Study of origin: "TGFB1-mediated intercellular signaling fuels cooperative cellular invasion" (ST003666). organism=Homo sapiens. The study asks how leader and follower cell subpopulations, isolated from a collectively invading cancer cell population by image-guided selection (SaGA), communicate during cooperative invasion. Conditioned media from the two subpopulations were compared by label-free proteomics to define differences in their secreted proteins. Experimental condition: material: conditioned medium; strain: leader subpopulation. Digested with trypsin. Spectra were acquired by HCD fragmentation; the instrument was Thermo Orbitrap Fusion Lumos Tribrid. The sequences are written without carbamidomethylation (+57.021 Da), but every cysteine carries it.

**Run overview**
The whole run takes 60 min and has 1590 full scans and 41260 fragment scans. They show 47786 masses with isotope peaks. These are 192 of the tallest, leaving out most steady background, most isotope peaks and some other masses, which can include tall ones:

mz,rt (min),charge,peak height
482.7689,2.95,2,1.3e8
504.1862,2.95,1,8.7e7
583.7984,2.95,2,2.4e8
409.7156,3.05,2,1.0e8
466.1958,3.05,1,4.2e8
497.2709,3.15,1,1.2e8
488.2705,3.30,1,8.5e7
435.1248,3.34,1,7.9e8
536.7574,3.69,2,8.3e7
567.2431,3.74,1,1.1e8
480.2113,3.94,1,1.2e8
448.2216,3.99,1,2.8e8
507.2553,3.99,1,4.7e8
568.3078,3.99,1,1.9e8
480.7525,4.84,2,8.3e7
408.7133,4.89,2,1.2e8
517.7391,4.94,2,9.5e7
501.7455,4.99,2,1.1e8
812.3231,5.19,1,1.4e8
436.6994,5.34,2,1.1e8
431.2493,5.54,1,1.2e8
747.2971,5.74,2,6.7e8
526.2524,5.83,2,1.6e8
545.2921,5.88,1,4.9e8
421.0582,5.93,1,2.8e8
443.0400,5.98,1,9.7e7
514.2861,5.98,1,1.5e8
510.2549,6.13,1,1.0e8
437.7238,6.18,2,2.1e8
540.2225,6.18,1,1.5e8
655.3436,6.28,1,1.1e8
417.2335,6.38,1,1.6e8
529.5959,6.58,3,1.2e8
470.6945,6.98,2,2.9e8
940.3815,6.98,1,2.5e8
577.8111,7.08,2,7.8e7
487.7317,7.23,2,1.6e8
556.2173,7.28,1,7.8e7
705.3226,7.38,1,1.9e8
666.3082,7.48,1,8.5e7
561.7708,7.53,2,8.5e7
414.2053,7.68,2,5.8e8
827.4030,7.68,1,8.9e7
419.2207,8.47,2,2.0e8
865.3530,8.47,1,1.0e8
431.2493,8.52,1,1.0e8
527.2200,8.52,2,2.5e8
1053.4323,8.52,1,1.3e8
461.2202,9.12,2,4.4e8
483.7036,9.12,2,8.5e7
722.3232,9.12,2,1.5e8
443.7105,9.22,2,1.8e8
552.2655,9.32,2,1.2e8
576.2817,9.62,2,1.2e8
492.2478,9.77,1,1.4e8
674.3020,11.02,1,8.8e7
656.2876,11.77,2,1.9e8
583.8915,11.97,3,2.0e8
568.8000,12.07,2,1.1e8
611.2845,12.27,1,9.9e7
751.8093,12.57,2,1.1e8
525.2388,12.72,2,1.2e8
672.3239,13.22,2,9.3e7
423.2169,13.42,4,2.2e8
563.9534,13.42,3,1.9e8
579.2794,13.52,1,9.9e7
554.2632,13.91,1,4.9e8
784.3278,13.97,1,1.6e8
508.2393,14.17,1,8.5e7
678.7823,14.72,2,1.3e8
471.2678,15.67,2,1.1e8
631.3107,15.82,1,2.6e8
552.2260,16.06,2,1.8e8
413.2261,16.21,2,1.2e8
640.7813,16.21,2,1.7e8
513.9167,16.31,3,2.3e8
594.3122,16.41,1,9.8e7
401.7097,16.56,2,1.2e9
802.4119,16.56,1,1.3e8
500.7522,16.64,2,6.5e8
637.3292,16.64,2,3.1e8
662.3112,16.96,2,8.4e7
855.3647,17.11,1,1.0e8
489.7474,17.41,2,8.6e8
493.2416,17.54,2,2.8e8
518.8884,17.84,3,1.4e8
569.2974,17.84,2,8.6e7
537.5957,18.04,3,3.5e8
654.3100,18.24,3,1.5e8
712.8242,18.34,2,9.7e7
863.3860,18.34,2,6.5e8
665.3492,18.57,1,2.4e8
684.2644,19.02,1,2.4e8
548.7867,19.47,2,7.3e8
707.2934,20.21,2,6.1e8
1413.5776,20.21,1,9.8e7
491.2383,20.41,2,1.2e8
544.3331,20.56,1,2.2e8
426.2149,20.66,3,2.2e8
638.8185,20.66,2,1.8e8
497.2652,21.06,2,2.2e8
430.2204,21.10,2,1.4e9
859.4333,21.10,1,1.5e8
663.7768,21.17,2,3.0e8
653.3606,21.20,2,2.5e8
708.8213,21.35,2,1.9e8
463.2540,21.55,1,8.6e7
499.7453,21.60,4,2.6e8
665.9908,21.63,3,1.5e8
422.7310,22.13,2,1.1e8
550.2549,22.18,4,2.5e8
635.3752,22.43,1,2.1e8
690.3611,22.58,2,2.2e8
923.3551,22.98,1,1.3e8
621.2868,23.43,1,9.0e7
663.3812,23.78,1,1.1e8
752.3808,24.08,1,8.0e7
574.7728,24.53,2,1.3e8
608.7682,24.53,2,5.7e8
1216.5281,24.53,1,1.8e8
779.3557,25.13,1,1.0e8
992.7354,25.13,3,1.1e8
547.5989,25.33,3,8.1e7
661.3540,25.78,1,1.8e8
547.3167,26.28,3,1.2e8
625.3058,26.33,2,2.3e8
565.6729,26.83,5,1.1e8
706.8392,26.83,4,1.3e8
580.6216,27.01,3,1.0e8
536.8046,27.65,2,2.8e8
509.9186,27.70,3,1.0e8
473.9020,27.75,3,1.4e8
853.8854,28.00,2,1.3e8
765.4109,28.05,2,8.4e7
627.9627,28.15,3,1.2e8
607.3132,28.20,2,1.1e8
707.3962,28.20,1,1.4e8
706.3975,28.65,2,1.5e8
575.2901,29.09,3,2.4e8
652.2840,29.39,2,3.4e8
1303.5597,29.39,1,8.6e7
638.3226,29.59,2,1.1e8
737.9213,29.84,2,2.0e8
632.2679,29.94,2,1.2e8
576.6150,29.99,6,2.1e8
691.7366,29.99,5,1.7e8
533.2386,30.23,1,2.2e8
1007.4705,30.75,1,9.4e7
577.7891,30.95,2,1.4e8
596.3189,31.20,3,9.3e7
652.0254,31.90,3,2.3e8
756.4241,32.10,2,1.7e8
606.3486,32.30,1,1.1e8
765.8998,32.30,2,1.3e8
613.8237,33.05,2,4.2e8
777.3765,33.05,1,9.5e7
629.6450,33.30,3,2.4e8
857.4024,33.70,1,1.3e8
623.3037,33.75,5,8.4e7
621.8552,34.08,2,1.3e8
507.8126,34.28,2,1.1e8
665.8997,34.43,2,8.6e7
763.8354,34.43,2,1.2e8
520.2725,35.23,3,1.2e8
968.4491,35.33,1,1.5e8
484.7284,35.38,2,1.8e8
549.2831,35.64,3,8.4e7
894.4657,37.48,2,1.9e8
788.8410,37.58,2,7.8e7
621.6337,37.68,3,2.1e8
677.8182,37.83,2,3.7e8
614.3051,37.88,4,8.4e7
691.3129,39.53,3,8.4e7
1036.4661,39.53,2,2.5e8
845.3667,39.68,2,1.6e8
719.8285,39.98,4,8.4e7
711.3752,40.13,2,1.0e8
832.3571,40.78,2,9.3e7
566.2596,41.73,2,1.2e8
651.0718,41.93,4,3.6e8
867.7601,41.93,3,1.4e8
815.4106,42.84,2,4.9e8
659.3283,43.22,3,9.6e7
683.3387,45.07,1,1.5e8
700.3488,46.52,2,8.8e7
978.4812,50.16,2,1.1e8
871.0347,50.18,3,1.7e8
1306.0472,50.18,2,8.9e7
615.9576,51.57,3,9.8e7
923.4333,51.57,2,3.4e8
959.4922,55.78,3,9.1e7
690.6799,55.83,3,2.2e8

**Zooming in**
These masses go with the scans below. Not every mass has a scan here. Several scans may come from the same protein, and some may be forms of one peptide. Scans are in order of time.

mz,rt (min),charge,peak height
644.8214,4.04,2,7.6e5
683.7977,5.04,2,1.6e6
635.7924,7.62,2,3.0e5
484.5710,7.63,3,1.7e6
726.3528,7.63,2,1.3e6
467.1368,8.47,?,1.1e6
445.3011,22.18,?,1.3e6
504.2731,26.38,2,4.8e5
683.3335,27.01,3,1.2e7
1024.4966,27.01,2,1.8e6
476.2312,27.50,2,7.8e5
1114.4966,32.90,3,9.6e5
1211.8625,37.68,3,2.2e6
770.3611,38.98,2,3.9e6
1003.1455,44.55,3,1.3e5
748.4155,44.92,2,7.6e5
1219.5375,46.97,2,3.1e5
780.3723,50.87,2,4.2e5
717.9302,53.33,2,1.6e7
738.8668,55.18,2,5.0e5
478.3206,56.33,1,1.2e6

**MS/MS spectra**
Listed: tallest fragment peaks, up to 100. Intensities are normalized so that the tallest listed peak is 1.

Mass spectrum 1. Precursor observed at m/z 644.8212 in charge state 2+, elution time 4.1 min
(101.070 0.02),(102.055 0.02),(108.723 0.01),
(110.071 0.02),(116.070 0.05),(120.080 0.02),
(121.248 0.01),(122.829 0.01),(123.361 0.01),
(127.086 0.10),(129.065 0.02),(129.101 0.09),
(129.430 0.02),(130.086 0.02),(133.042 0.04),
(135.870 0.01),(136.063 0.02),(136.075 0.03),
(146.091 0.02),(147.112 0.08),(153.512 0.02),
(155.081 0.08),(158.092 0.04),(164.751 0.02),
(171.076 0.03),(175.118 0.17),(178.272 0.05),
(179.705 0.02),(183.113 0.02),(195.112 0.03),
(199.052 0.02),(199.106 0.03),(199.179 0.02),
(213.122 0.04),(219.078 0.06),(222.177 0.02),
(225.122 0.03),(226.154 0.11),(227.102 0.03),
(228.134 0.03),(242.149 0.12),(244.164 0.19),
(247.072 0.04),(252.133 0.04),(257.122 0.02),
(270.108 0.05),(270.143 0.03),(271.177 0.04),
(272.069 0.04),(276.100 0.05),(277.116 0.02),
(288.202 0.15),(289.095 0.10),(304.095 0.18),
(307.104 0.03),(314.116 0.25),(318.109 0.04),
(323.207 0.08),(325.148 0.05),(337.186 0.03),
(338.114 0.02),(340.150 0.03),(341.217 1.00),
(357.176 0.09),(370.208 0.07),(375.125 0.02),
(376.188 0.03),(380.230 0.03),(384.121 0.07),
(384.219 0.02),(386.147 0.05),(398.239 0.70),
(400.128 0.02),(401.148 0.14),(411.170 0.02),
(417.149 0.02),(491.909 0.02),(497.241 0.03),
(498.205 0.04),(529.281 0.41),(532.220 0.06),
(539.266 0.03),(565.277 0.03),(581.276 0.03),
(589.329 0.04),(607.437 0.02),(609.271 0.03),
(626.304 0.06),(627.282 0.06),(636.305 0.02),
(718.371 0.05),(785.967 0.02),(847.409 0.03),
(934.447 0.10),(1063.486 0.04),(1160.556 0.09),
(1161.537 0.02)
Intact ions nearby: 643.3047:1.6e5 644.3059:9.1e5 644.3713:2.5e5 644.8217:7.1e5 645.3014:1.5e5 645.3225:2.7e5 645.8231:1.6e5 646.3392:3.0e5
Fragment annotation:
ion	m/z
y1 +R	175.118
y5	589.329
y6 +E	718.371
y7 +E	847.409
y8 +S	934.447
y9 +E	1063.486
b2 +KP	226.154
y1-17	158.092
b3-18	337.186
parent-17(2+)	636.305
imm E	102.055
Proposed peptide: KPESEELTAER 90%

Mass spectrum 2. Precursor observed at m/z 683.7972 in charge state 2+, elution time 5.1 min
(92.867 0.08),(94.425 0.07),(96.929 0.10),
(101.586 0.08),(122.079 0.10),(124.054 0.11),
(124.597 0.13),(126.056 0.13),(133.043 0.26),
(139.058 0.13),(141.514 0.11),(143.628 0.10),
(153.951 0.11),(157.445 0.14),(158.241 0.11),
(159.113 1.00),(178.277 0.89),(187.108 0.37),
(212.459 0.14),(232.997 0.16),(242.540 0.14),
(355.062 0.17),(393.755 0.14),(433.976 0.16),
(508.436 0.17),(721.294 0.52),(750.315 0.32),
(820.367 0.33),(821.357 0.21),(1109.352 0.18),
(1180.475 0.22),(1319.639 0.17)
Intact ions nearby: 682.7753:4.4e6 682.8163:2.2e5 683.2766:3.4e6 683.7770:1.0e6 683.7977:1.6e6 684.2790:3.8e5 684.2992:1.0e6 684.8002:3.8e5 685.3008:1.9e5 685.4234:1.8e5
Fragment annotation:
ion	m/z
y5	721.294
y6 +V	820.367
y10	1180.475
b2 +SV	187.108
a2	159.113
imm C(cam)	133.043
Proposed peptide: SVSGTDVQEECR 90%

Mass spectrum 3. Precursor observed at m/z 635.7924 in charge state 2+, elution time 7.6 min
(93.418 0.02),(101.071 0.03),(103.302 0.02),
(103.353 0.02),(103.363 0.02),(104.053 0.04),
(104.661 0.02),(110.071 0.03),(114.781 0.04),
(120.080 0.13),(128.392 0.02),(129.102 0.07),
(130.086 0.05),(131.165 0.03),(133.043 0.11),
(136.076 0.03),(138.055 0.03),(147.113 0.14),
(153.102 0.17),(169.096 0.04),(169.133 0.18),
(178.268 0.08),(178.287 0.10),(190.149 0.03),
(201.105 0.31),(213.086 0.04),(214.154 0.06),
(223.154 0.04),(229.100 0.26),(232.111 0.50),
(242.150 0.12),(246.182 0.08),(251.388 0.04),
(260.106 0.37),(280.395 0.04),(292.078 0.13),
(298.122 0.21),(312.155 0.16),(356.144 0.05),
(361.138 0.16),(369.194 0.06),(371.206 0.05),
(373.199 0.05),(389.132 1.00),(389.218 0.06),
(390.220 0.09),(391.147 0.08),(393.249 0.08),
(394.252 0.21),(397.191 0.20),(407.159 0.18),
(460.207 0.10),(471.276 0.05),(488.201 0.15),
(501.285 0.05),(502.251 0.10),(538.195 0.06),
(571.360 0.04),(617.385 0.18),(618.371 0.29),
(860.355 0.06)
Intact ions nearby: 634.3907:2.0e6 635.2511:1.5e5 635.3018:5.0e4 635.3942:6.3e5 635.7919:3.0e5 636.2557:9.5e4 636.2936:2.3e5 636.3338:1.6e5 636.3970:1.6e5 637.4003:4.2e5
Fragment annotation:
ion	m/z
y1 +K	147.113
y4 +PEE	502.251
y8	860.355
b3 +PVD	312.155
y1-18	129.102
y1-17	130.086
a2	169.133
Proposed peptide: PVDVGGDEPEEK 55%

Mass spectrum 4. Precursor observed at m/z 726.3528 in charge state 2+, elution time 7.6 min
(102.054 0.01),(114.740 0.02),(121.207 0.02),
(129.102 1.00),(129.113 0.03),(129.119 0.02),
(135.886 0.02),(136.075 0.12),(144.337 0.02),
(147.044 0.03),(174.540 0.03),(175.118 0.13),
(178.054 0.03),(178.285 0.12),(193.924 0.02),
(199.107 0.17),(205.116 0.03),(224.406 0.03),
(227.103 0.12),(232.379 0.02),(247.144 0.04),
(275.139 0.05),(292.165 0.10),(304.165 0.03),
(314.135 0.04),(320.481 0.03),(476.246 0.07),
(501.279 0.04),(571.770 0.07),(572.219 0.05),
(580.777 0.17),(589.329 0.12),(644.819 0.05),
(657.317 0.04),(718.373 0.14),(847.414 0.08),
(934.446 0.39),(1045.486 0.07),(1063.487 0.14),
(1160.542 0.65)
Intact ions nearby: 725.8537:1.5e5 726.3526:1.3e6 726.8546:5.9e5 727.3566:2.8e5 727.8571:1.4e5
Compared with scan 1, this peptide measures about 163.06 Da heavier. The peaks in common include that scan's y1, y5, y6, y7, y8 and y9.
Fragment annotation:
ion	m/z
y1 +R	175.118
y4 +TAE	476.246
y5 +L	589.329
y6 +E	718.373
y7 +E	847.414
y8 +S	934.446
y9 +E	1063.487
y10 +P	1160.542
y10(2+)	580.777
y11(2+) +K	644.819
b2 +YK	292.165
y9-18	1045.486
y10-18(2+)	571.770
b2-17	275.139
int. PE-28	199.107
int. PE	227.103
int. PES	314.135
int. PESEE	572.219
imm E	102.054
imm R	129.113
imm Y	136.075
Proposed peptide: YKPESEELTAER 99%

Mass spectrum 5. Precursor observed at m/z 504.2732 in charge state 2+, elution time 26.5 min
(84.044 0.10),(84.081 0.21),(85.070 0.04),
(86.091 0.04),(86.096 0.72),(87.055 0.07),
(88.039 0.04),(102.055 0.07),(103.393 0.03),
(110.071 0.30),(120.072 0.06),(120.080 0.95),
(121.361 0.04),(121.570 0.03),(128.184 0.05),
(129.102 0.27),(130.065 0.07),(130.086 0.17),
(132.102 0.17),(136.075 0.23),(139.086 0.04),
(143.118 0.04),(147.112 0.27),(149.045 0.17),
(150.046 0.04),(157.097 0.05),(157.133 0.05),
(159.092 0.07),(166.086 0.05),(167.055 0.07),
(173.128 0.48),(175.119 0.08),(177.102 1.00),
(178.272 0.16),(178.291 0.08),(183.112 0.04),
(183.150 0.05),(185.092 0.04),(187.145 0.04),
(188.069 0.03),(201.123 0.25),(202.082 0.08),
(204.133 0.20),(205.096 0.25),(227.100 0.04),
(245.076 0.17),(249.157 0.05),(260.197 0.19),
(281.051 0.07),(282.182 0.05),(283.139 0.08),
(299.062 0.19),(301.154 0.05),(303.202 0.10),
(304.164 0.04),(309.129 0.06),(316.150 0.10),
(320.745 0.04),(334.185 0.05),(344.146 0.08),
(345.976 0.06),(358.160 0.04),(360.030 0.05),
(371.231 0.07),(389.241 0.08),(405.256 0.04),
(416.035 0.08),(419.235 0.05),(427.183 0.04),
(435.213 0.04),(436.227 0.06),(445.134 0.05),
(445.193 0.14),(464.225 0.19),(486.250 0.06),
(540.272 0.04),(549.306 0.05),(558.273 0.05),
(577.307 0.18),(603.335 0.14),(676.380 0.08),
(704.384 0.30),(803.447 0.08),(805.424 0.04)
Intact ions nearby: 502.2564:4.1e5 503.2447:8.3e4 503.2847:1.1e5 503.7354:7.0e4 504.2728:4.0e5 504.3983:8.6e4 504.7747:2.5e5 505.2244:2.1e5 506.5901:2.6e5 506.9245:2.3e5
Fragment annotation:
ion	m/z
y1 +K	147.112
y2 +L	260.197
y3 +E	389.241
y5 +VD	603.335
y6 +T	704.384
y7 +V	803.447
b2 +GF	205.096
b3 +V	304.164
y1-18	129.102
y1-17	130.086
y3-18	371.231
y4-18	486.250
a2	177.102
int. VT-28	173.128
int. VT-18	183.112
int. VT	201.123
int. DE	245.076
int. TVD	316.150
int. VDE	344.146
int. DEL	358.160
int. TVDE	445.193
imm E-18	84.044
imm K-17	84.081
imm L/I	86.096
imm D	88.039
imm E	102.055
imm F	120.080
Proposed peptide: GFVTVDELK 99%

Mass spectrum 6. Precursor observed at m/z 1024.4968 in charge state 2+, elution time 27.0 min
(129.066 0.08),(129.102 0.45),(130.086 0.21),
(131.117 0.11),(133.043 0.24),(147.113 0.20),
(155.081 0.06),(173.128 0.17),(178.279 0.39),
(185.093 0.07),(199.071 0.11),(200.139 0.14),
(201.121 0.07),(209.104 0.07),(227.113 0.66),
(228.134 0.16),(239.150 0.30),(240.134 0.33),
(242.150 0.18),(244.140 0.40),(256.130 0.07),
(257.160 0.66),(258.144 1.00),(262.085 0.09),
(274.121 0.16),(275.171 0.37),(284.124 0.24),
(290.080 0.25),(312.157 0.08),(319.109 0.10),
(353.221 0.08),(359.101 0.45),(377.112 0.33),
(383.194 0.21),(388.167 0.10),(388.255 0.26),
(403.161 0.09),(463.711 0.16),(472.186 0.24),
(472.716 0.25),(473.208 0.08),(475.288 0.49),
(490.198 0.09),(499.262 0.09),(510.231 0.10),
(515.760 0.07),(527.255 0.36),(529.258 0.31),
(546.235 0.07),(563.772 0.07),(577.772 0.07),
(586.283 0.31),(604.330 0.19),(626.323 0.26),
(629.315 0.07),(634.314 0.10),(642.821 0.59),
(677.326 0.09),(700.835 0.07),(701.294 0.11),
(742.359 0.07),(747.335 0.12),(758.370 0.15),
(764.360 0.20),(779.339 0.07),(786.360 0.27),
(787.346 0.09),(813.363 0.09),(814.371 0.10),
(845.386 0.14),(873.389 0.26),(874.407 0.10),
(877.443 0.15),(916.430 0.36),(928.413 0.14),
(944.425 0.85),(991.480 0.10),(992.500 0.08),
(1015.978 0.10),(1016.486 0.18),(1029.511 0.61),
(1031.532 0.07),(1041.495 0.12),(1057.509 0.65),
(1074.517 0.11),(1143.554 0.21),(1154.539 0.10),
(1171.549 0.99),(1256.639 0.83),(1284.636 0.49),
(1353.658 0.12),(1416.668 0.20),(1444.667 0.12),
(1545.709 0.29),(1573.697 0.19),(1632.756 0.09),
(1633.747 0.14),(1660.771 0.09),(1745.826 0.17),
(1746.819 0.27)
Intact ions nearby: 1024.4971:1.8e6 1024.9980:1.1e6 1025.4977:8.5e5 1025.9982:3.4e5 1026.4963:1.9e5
Fragment annotation:
ion	m/z
y1 +K	147.113
y2 +Q	275.171
y3 +L	388.255
y4 +S	475.288
y5 +E	604.330
y6 +C	764.360
y7 +L	877.443
y8 +N	991.480
b2 +SR	244.140
b5 +PGE	527.255
b6 +V	626.323
b7 +C	786.360
b8 +S	873.389
b9 +A	944.425
b9(2+)	472.716
b10 +L	1057.509
b10(2+)	529.258
b11 +N	1171.549
b11(2+)	586.283
b12 +L	1284.636
b12(2+)	642.821
b13 +C	1444.667
b14 +E	1573.697
y1-18	129.102
y1-17	130.086
y2-18	257.160
y2-17	258.144
y6-17	747.335
y14-18	1632.756
y14-17	1633.747
b2-17	227.113
b5-17	510.231
b9-18(2+)	463.711
b11-17(2+)	577.772
b12-17(2+)	634.314
a5	499.262
a9	916.430
a10	1029.511
a11	1143.554
a12	1256.639
a13	1416.668
a14	1545.709
parent-17(2+)	1015.978
int. PG	155.081
int. LN-28	200.139
int. LN	228.134
int. LQ	242.150
int. CE-28	262.085
int. LC	274.121
int. PGE	284.124
int. CE	290.080
int. CSA	319.109
int. CES-18	359.101
int. CES	377.112
int. PGEV	383.194
int. NLC	388.167
int. LCE	403.161
int. LCES	490.198
imm C(cam)	133.043
parent-17(2+)+i	1016.486
Proposed peptide: SRPGEVCSALNLCESLQK 99%

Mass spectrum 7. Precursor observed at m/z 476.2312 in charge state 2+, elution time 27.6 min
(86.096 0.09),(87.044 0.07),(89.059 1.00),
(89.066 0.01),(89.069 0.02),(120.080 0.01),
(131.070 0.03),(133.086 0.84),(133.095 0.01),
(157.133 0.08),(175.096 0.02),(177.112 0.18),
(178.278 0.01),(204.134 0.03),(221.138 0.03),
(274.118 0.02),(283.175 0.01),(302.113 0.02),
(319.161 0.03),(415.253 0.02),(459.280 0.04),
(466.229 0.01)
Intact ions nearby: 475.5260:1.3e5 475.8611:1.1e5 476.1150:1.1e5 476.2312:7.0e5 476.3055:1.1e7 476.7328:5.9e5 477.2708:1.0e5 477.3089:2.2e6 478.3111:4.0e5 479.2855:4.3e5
Fragment annotation:
ion	m/z
y2 +GK	204.134
y3 +D	319.161
y4 +F	466.229
a2	157.133
imm L/I	86.096
imm F	120.080
Proposed peptide: AIDWFDGK 70%

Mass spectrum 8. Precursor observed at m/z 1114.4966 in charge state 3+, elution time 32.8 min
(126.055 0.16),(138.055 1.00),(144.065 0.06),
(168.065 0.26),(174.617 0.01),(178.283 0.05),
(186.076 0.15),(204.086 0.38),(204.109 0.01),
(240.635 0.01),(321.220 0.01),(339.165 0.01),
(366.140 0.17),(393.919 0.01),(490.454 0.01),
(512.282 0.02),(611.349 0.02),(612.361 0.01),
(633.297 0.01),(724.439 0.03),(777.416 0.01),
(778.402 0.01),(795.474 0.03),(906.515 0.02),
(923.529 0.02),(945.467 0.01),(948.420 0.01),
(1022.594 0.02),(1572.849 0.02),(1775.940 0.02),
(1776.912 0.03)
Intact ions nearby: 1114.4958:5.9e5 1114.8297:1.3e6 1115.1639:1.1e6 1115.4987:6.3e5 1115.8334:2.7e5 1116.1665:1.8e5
Fragment annotation:
ion	m/z
y4	512.282
y5 +V	611.349
y6 +L	724.439
y7 +A	795.474
y8 +Q	923.529
y9 +V	1022.594
y8-17	906.515
b6-17	633.297
b9-17	945.467
ox HexNAc fragment	138.055
ox HexNAc fragment	144.065
ox HexNAc-2H2O	168.065
ox HexNAc-H2O	186.076
ox HexNAc	204.086
ox HexHexNAc	366.140
Y0	1572.849
Y1	1775.940
Proposed peptide: TNSTFVQALVEHVK, glycosylated (about 1769 Da of glycan, composition uncertain) 90%

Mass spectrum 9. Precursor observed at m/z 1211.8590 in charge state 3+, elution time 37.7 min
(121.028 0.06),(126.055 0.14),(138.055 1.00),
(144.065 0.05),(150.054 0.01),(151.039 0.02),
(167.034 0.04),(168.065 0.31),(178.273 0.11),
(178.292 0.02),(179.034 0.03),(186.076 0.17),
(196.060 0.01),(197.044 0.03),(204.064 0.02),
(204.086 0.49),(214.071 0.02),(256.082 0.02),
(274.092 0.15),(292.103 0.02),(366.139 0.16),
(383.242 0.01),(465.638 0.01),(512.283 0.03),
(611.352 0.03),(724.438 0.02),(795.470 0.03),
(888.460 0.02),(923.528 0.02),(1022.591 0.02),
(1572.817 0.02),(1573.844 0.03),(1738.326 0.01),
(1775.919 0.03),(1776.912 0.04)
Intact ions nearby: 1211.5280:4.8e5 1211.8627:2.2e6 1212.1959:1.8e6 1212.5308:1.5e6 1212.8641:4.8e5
Fragment annotation:
ion	m/z
y3 +HVK	383.242
y4 +E	512.283
y5 +V	611.352
y6 +L	724.438
y7 +A	795.470
y8 +Q	923.528
y9 +V	1022.591
ox HexNAc fragment	138.055
ox HexNAc fragment	144.065
ox HexNAc-2H2O	168.065
ox HexNAc-H2O	186.076
ox HexNAc	204.086
ox HexHexNAc	366.139
Y1(2+)	888.460
Y0	1572.817
Y1	1775.919
Y1+i	1776.912
Proposed peptide: TNSTFVQALVEHVK plus an N-glycan near 2061 Da; its composition is open 90%

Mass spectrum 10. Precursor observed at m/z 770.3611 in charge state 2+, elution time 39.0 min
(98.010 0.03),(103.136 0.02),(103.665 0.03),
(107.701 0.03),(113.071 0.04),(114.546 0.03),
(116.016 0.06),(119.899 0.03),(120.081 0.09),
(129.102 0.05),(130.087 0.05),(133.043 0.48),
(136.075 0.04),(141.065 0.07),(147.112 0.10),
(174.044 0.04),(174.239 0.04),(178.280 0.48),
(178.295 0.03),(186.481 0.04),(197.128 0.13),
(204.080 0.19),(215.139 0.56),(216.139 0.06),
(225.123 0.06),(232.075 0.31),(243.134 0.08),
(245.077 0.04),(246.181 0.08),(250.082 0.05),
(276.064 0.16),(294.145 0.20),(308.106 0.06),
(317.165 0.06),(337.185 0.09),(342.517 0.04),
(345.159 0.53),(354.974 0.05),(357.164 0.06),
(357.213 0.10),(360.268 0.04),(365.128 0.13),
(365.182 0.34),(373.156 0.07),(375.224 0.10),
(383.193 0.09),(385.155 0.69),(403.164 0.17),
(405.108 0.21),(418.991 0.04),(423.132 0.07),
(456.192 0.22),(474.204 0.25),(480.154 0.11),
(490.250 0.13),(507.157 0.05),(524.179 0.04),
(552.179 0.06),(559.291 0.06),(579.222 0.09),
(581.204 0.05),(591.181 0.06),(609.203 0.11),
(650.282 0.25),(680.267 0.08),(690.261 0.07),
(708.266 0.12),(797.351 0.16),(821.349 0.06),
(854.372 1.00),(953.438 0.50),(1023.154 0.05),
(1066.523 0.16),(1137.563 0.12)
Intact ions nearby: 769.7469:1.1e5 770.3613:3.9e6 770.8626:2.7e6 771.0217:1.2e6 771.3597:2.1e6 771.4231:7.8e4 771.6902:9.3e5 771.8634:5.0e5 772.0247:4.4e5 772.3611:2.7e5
Fragment annotation:
ion	m/z
y1 +K	147.112
y2 +V	246.181
y3 +E	375.224
y4 +D	490.250
y5 +C	650.282
y6 +F	797.351
y7 +G	854.372
y8 +V	953.438
y9 +L	1066.523
y10 +A	1137.563
b2 +EI	243.134
b3 +C	403.164
b4 +A	474.204
y1-18	129.102
y1-17	130.087
y3-18	357.213
b2-18	225.123
b3-18	385.155
b4-18	456.192
a2	215.139
int. CA-28	204.080
int. CA	232.075
int. DE	245.077
int. CD	276.064
int. FC	308.106
int. ICA	345.159
int. GFC	365.128
int. CDE	405.108
int. FCD	423.132
int. GFCD	480.154
int. FCDE	552.179
imm F	120.081
imm C(cam)	133.043
Proposed peptide: EICALVGFCDEVK 99%

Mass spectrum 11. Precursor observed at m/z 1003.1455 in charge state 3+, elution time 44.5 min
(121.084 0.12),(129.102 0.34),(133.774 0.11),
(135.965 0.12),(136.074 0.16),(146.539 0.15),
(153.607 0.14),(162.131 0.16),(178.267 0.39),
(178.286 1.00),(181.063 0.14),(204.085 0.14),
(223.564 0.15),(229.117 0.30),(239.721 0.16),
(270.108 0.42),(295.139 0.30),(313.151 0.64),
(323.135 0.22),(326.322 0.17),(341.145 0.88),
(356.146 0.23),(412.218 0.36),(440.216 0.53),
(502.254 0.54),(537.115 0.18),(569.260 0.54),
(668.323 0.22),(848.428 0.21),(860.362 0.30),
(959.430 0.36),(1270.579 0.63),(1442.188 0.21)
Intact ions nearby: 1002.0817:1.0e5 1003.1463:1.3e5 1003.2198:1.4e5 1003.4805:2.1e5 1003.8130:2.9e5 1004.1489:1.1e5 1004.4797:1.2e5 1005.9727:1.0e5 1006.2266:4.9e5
Fragment annotation:
ion	m/z
y4	502.254
y8	860.362
y9 +V	959.430
y12 +PVD	1270.579
y16(2+)	848.428
b3 +(pyro)-QGT	270.108
b4 +A	341.145
b5 +V	440.216
b6 +E	569.260
b7 +V	668.323
y1-18	129.102
b4-18	323.135
a4	313.151
a5	412.218
int. VE	229.117
int. EPE	356.146
Proposed peptide: (pyro)-QGTAVEVEAESLDPTVKPVDVGGDEPEEK 90%

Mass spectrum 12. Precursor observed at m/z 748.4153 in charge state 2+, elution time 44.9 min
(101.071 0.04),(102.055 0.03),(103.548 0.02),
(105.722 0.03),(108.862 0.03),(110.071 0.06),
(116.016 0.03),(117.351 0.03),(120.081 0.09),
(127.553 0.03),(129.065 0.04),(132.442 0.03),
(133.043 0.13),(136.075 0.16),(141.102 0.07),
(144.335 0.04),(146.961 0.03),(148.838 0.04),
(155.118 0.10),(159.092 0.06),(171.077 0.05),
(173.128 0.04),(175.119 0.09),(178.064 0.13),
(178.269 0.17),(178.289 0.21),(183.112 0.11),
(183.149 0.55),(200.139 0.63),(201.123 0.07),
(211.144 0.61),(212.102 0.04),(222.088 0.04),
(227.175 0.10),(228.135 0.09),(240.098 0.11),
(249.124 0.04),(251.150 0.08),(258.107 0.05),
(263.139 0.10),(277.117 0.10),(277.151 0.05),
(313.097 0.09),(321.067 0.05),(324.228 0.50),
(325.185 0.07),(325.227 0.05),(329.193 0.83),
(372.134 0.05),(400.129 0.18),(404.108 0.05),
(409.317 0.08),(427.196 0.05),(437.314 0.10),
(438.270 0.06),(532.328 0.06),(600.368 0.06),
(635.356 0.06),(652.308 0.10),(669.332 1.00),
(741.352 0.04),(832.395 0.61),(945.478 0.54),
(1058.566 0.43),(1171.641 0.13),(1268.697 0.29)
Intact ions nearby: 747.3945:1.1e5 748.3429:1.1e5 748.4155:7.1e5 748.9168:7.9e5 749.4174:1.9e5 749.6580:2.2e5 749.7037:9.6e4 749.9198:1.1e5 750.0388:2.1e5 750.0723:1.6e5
Fragment annotation:
ion	m/z
y1 +R	175.119
y3 +GP	329.193
y6 +PQD	669.332
y7 +Y	832.395
y8 +L	945.478
y9 +L	1058.566
y10 +L	1171.641
y11 +P	1268.697
b2 +NI	228.135
b3 +P	325.185
b4 +L	438.270
y4-17	427.196
y6-17	652.308
a2	200.139
int. IP-28	183.149
int. IP	211.144
int. LL	227.175
int. IPL	324.228
int. IPLL	437.314
imm Q	101.071
imm Y	136.075
Proposed peptide: NIPLLLYPQDGPR 99%

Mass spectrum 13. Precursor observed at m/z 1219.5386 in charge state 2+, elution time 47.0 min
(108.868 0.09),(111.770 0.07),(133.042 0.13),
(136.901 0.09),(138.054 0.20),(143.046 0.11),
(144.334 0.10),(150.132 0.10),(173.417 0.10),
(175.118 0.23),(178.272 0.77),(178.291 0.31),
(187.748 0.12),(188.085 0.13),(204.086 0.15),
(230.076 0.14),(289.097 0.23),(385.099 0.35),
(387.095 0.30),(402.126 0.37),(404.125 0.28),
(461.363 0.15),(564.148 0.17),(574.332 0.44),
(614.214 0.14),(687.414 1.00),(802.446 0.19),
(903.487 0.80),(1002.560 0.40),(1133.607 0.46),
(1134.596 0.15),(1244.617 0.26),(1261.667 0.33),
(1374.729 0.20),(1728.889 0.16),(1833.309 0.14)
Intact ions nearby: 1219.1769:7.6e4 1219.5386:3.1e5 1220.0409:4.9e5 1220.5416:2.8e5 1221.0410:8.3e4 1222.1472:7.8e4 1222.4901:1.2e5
Fragment annotation:
ion	m/z
y1 +R	175.118
y5	574.332
y6 +I	687.414
y7 +D	802.446
y8 +T	903.487
y9 +V	1002.560
y10 +M	1133.607
y11 +Q	1261.667
y12 +I	1374.729
b2 +DN	230.076
b4 +GD	402.126
y11-17	1244.617
b4-17	385.099
int. CQ	289.097
int. CQD	404.125
imm C(cam)	133.042
Proposed peptide: DNGDVCQDCIQMVTDIQTAVR 99%

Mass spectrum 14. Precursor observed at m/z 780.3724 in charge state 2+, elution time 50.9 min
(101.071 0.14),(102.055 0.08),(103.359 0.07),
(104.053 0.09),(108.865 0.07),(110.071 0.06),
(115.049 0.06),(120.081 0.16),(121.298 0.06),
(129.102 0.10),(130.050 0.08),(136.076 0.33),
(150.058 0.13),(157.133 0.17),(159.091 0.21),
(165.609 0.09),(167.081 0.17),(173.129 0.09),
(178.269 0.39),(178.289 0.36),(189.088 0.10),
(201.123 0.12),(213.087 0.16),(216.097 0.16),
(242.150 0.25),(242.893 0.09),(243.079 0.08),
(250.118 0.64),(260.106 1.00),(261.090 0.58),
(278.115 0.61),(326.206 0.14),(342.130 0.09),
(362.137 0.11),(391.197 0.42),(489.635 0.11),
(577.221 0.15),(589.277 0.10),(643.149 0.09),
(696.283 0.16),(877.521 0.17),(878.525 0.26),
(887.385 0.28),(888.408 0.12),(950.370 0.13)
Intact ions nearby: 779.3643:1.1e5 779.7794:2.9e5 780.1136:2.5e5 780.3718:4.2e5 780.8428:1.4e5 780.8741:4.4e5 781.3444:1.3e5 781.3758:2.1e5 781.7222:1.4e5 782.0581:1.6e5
Fragment annotation:
ion	m/z
y1 +M	150.058
b2 +NY	278.115
b3 +I	391.197
b2-18	260.106
b2-17	261.090
a2	250.118
int. IS-28	173.129
int. IS	201.123
int. SQ	216.097
int. IQ	242.150
imm Q	101.071
imm E	102.055
imm M	104.053
imm Y	136.076
Proposed peptide: NYISQYSEIAIQM 40%

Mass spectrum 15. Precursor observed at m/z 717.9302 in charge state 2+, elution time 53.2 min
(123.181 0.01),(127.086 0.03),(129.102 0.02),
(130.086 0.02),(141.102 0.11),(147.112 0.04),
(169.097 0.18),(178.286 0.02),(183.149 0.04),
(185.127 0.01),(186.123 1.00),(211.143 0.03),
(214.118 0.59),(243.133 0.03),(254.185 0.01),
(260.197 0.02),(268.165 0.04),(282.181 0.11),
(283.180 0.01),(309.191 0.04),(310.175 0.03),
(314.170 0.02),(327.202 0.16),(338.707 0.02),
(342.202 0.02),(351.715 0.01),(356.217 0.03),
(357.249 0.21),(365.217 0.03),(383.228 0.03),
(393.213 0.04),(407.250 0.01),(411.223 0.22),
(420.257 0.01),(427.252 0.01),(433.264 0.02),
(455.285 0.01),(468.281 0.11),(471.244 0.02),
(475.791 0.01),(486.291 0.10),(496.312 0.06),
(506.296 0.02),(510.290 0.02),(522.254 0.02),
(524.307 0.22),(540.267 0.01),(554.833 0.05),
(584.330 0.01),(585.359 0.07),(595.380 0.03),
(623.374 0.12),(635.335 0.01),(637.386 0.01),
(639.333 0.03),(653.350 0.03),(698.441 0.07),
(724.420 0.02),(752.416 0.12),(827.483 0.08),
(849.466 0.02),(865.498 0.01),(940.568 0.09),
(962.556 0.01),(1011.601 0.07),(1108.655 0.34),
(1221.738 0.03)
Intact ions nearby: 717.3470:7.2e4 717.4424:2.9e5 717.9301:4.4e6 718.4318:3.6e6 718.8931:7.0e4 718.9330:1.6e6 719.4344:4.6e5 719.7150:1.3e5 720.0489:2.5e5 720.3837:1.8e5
Fragment annotation:
ion	m/z
y1 +K	147.112
y2 +I	260.197
y3 +P	357.249
y4 +E	486.291
y5 +V	585.359
y6 +L	698.441
y7 +E	827.483
y8 +L	940.568
y9 +A	1011.601
y10 +P	1108.655
y10(2+)	554.833
y11 +I	1221.738
b2 +NV	214.118
b3 +I	327.202
y1-18	129.102
y1-17	130.086
y4-18	468.281
b3-18	309.191
b3-17	310.175
a2	186.123
int. PA-28	141.102
int. PA	169.097
int. IP-28	183.149
int. AL	185.127
int. IP	211.143
int. LE	243.133
int. IPA	282.181
int. ALE	314.170
int. ELV	342.202
int. LEL	356.217
int. PALE	411.223
int. ALEL	427.252
int. LELV	455.285
int. ELVE	471.244
int. PALEL	524.307
int. PALELV	623.374
Proposed peptide: NVIPALELVEPIK 99%

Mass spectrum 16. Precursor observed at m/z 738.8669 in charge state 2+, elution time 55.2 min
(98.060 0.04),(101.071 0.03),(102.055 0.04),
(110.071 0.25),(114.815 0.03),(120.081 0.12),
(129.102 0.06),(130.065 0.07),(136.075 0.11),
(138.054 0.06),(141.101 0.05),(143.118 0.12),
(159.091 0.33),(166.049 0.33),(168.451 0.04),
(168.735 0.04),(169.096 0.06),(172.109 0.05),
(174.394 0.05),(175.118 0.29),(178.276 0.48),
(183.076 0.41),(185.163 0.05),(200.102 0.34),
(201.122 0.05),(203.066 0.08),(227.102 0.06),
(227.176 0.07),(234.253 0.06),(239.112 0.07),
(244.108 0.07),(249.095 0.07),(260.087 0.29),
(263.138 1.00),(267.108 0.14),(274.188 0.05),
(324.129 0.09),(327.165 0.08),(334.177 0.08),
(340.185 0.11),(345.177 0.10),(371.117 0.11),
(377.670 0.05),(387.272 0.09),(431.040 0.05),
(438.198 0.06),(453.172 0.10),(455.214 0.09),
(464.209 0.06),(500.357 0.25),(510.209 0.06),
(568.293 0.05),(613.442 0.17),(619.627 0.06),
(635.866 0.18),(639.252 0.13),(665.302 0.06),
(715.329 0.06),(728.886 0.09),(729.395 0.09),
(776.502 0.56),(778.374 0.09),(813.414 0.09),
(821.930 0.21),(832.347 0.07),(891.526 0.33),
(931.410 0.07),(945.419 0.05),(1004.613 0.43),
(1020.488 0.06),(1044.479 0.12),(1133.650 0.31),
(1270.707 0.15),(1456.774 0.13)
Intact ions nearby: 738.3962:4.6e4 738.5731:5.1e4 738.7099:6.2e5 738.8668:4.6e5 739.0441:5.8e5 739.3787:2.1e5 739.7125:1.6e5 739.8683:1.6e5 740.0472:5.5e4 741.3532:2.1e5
Fragment annotation:
ion	m/z
y2 +PF	263.138
y3 +A	334.177
b3 +IPE	340.185
b5 +LD	568.293
b6 +M(ox)	715.329
b8 +TE	945.419
b9 +V	1044.479
imm E	102.055
imm F	120.081
Proposed peptide: IPELDM(ox)TEVVAPF 99%

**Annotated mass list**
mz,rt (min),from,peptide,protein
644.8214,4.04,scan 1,KPESEELTAER,P4HB
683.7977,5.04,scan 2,SVSGTDVQEECR,NASP
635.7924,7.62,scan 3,PVDVGGDEPEEK (uncertain),"NASP, if the peptide is right"
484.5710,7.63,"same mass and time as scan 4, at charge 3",YKPESEELTAER,P4HB
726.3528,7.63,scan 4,YKPESEELTAER,P4HB
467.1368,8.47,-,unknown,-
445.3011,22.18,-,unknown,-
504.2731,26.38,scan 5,GFVTVDELK,CALU
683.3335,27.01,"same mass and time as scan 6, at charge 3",SRPGEVCSALNLCESLQK,PSAP
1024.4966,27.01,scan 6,SRPGEVCSALNLCESLQK,PSAP
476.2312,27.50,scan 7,AIDWFDGK (uncertain),"FUS (or a close relative), if the peptide is right"
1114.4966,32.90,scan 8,TNSTFVQALVEHVK plus an N-glycan near 1769 Da; its composition is open,PSAP
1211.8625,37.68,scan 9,"TNSTFVQALVEHVK with an N-glycan of about 2061 Da, composition not settled",PSAP
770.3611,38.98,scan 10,EICALVGFCDEVK,PSAP
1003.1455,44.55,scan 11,(pyro)-QGTAVEVEAESLDPTVKPVDVGGDEPEEK,NASP
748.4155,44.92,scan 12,NIPLLLYPQDGPR,PSAP
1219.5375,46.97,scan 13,DNGDVCQDCIQMVTDIQTAVR,PSAP
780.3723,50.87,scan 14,NYISQYSEIAIQM (only a guess),"PSAP, if the peptide is right"
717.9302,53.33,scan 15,NVIPALELVEPIK,PSAP
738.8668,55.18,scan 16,IPELDM(ox)TEVVAPF,PSAP
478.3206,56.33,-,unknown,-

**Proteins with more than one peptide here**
- Scans 1 and 4: 2 peptides of Protein disulfide-isomerase (P4HB, P07237). These scans cover residues 327-338 of its 508 residues.
- Scans 2 and 11: 2 peptides of Nuclear autoantigenic sperm protein (NASP, P49321). These scans cover residues 244-255 and 289-317 of its 788 residues. Scan 3 may belong here too.
- Scans 6, 8, 9, 10, 12, 13, 15 and 16: 7 peptides of Prosaposin (PSAP, P07602). These scans cover residues 126-143, 159-171, 174-186, 193-227, 263-275 and 291-303 of its 524 residues. Scan 14 may belong here too.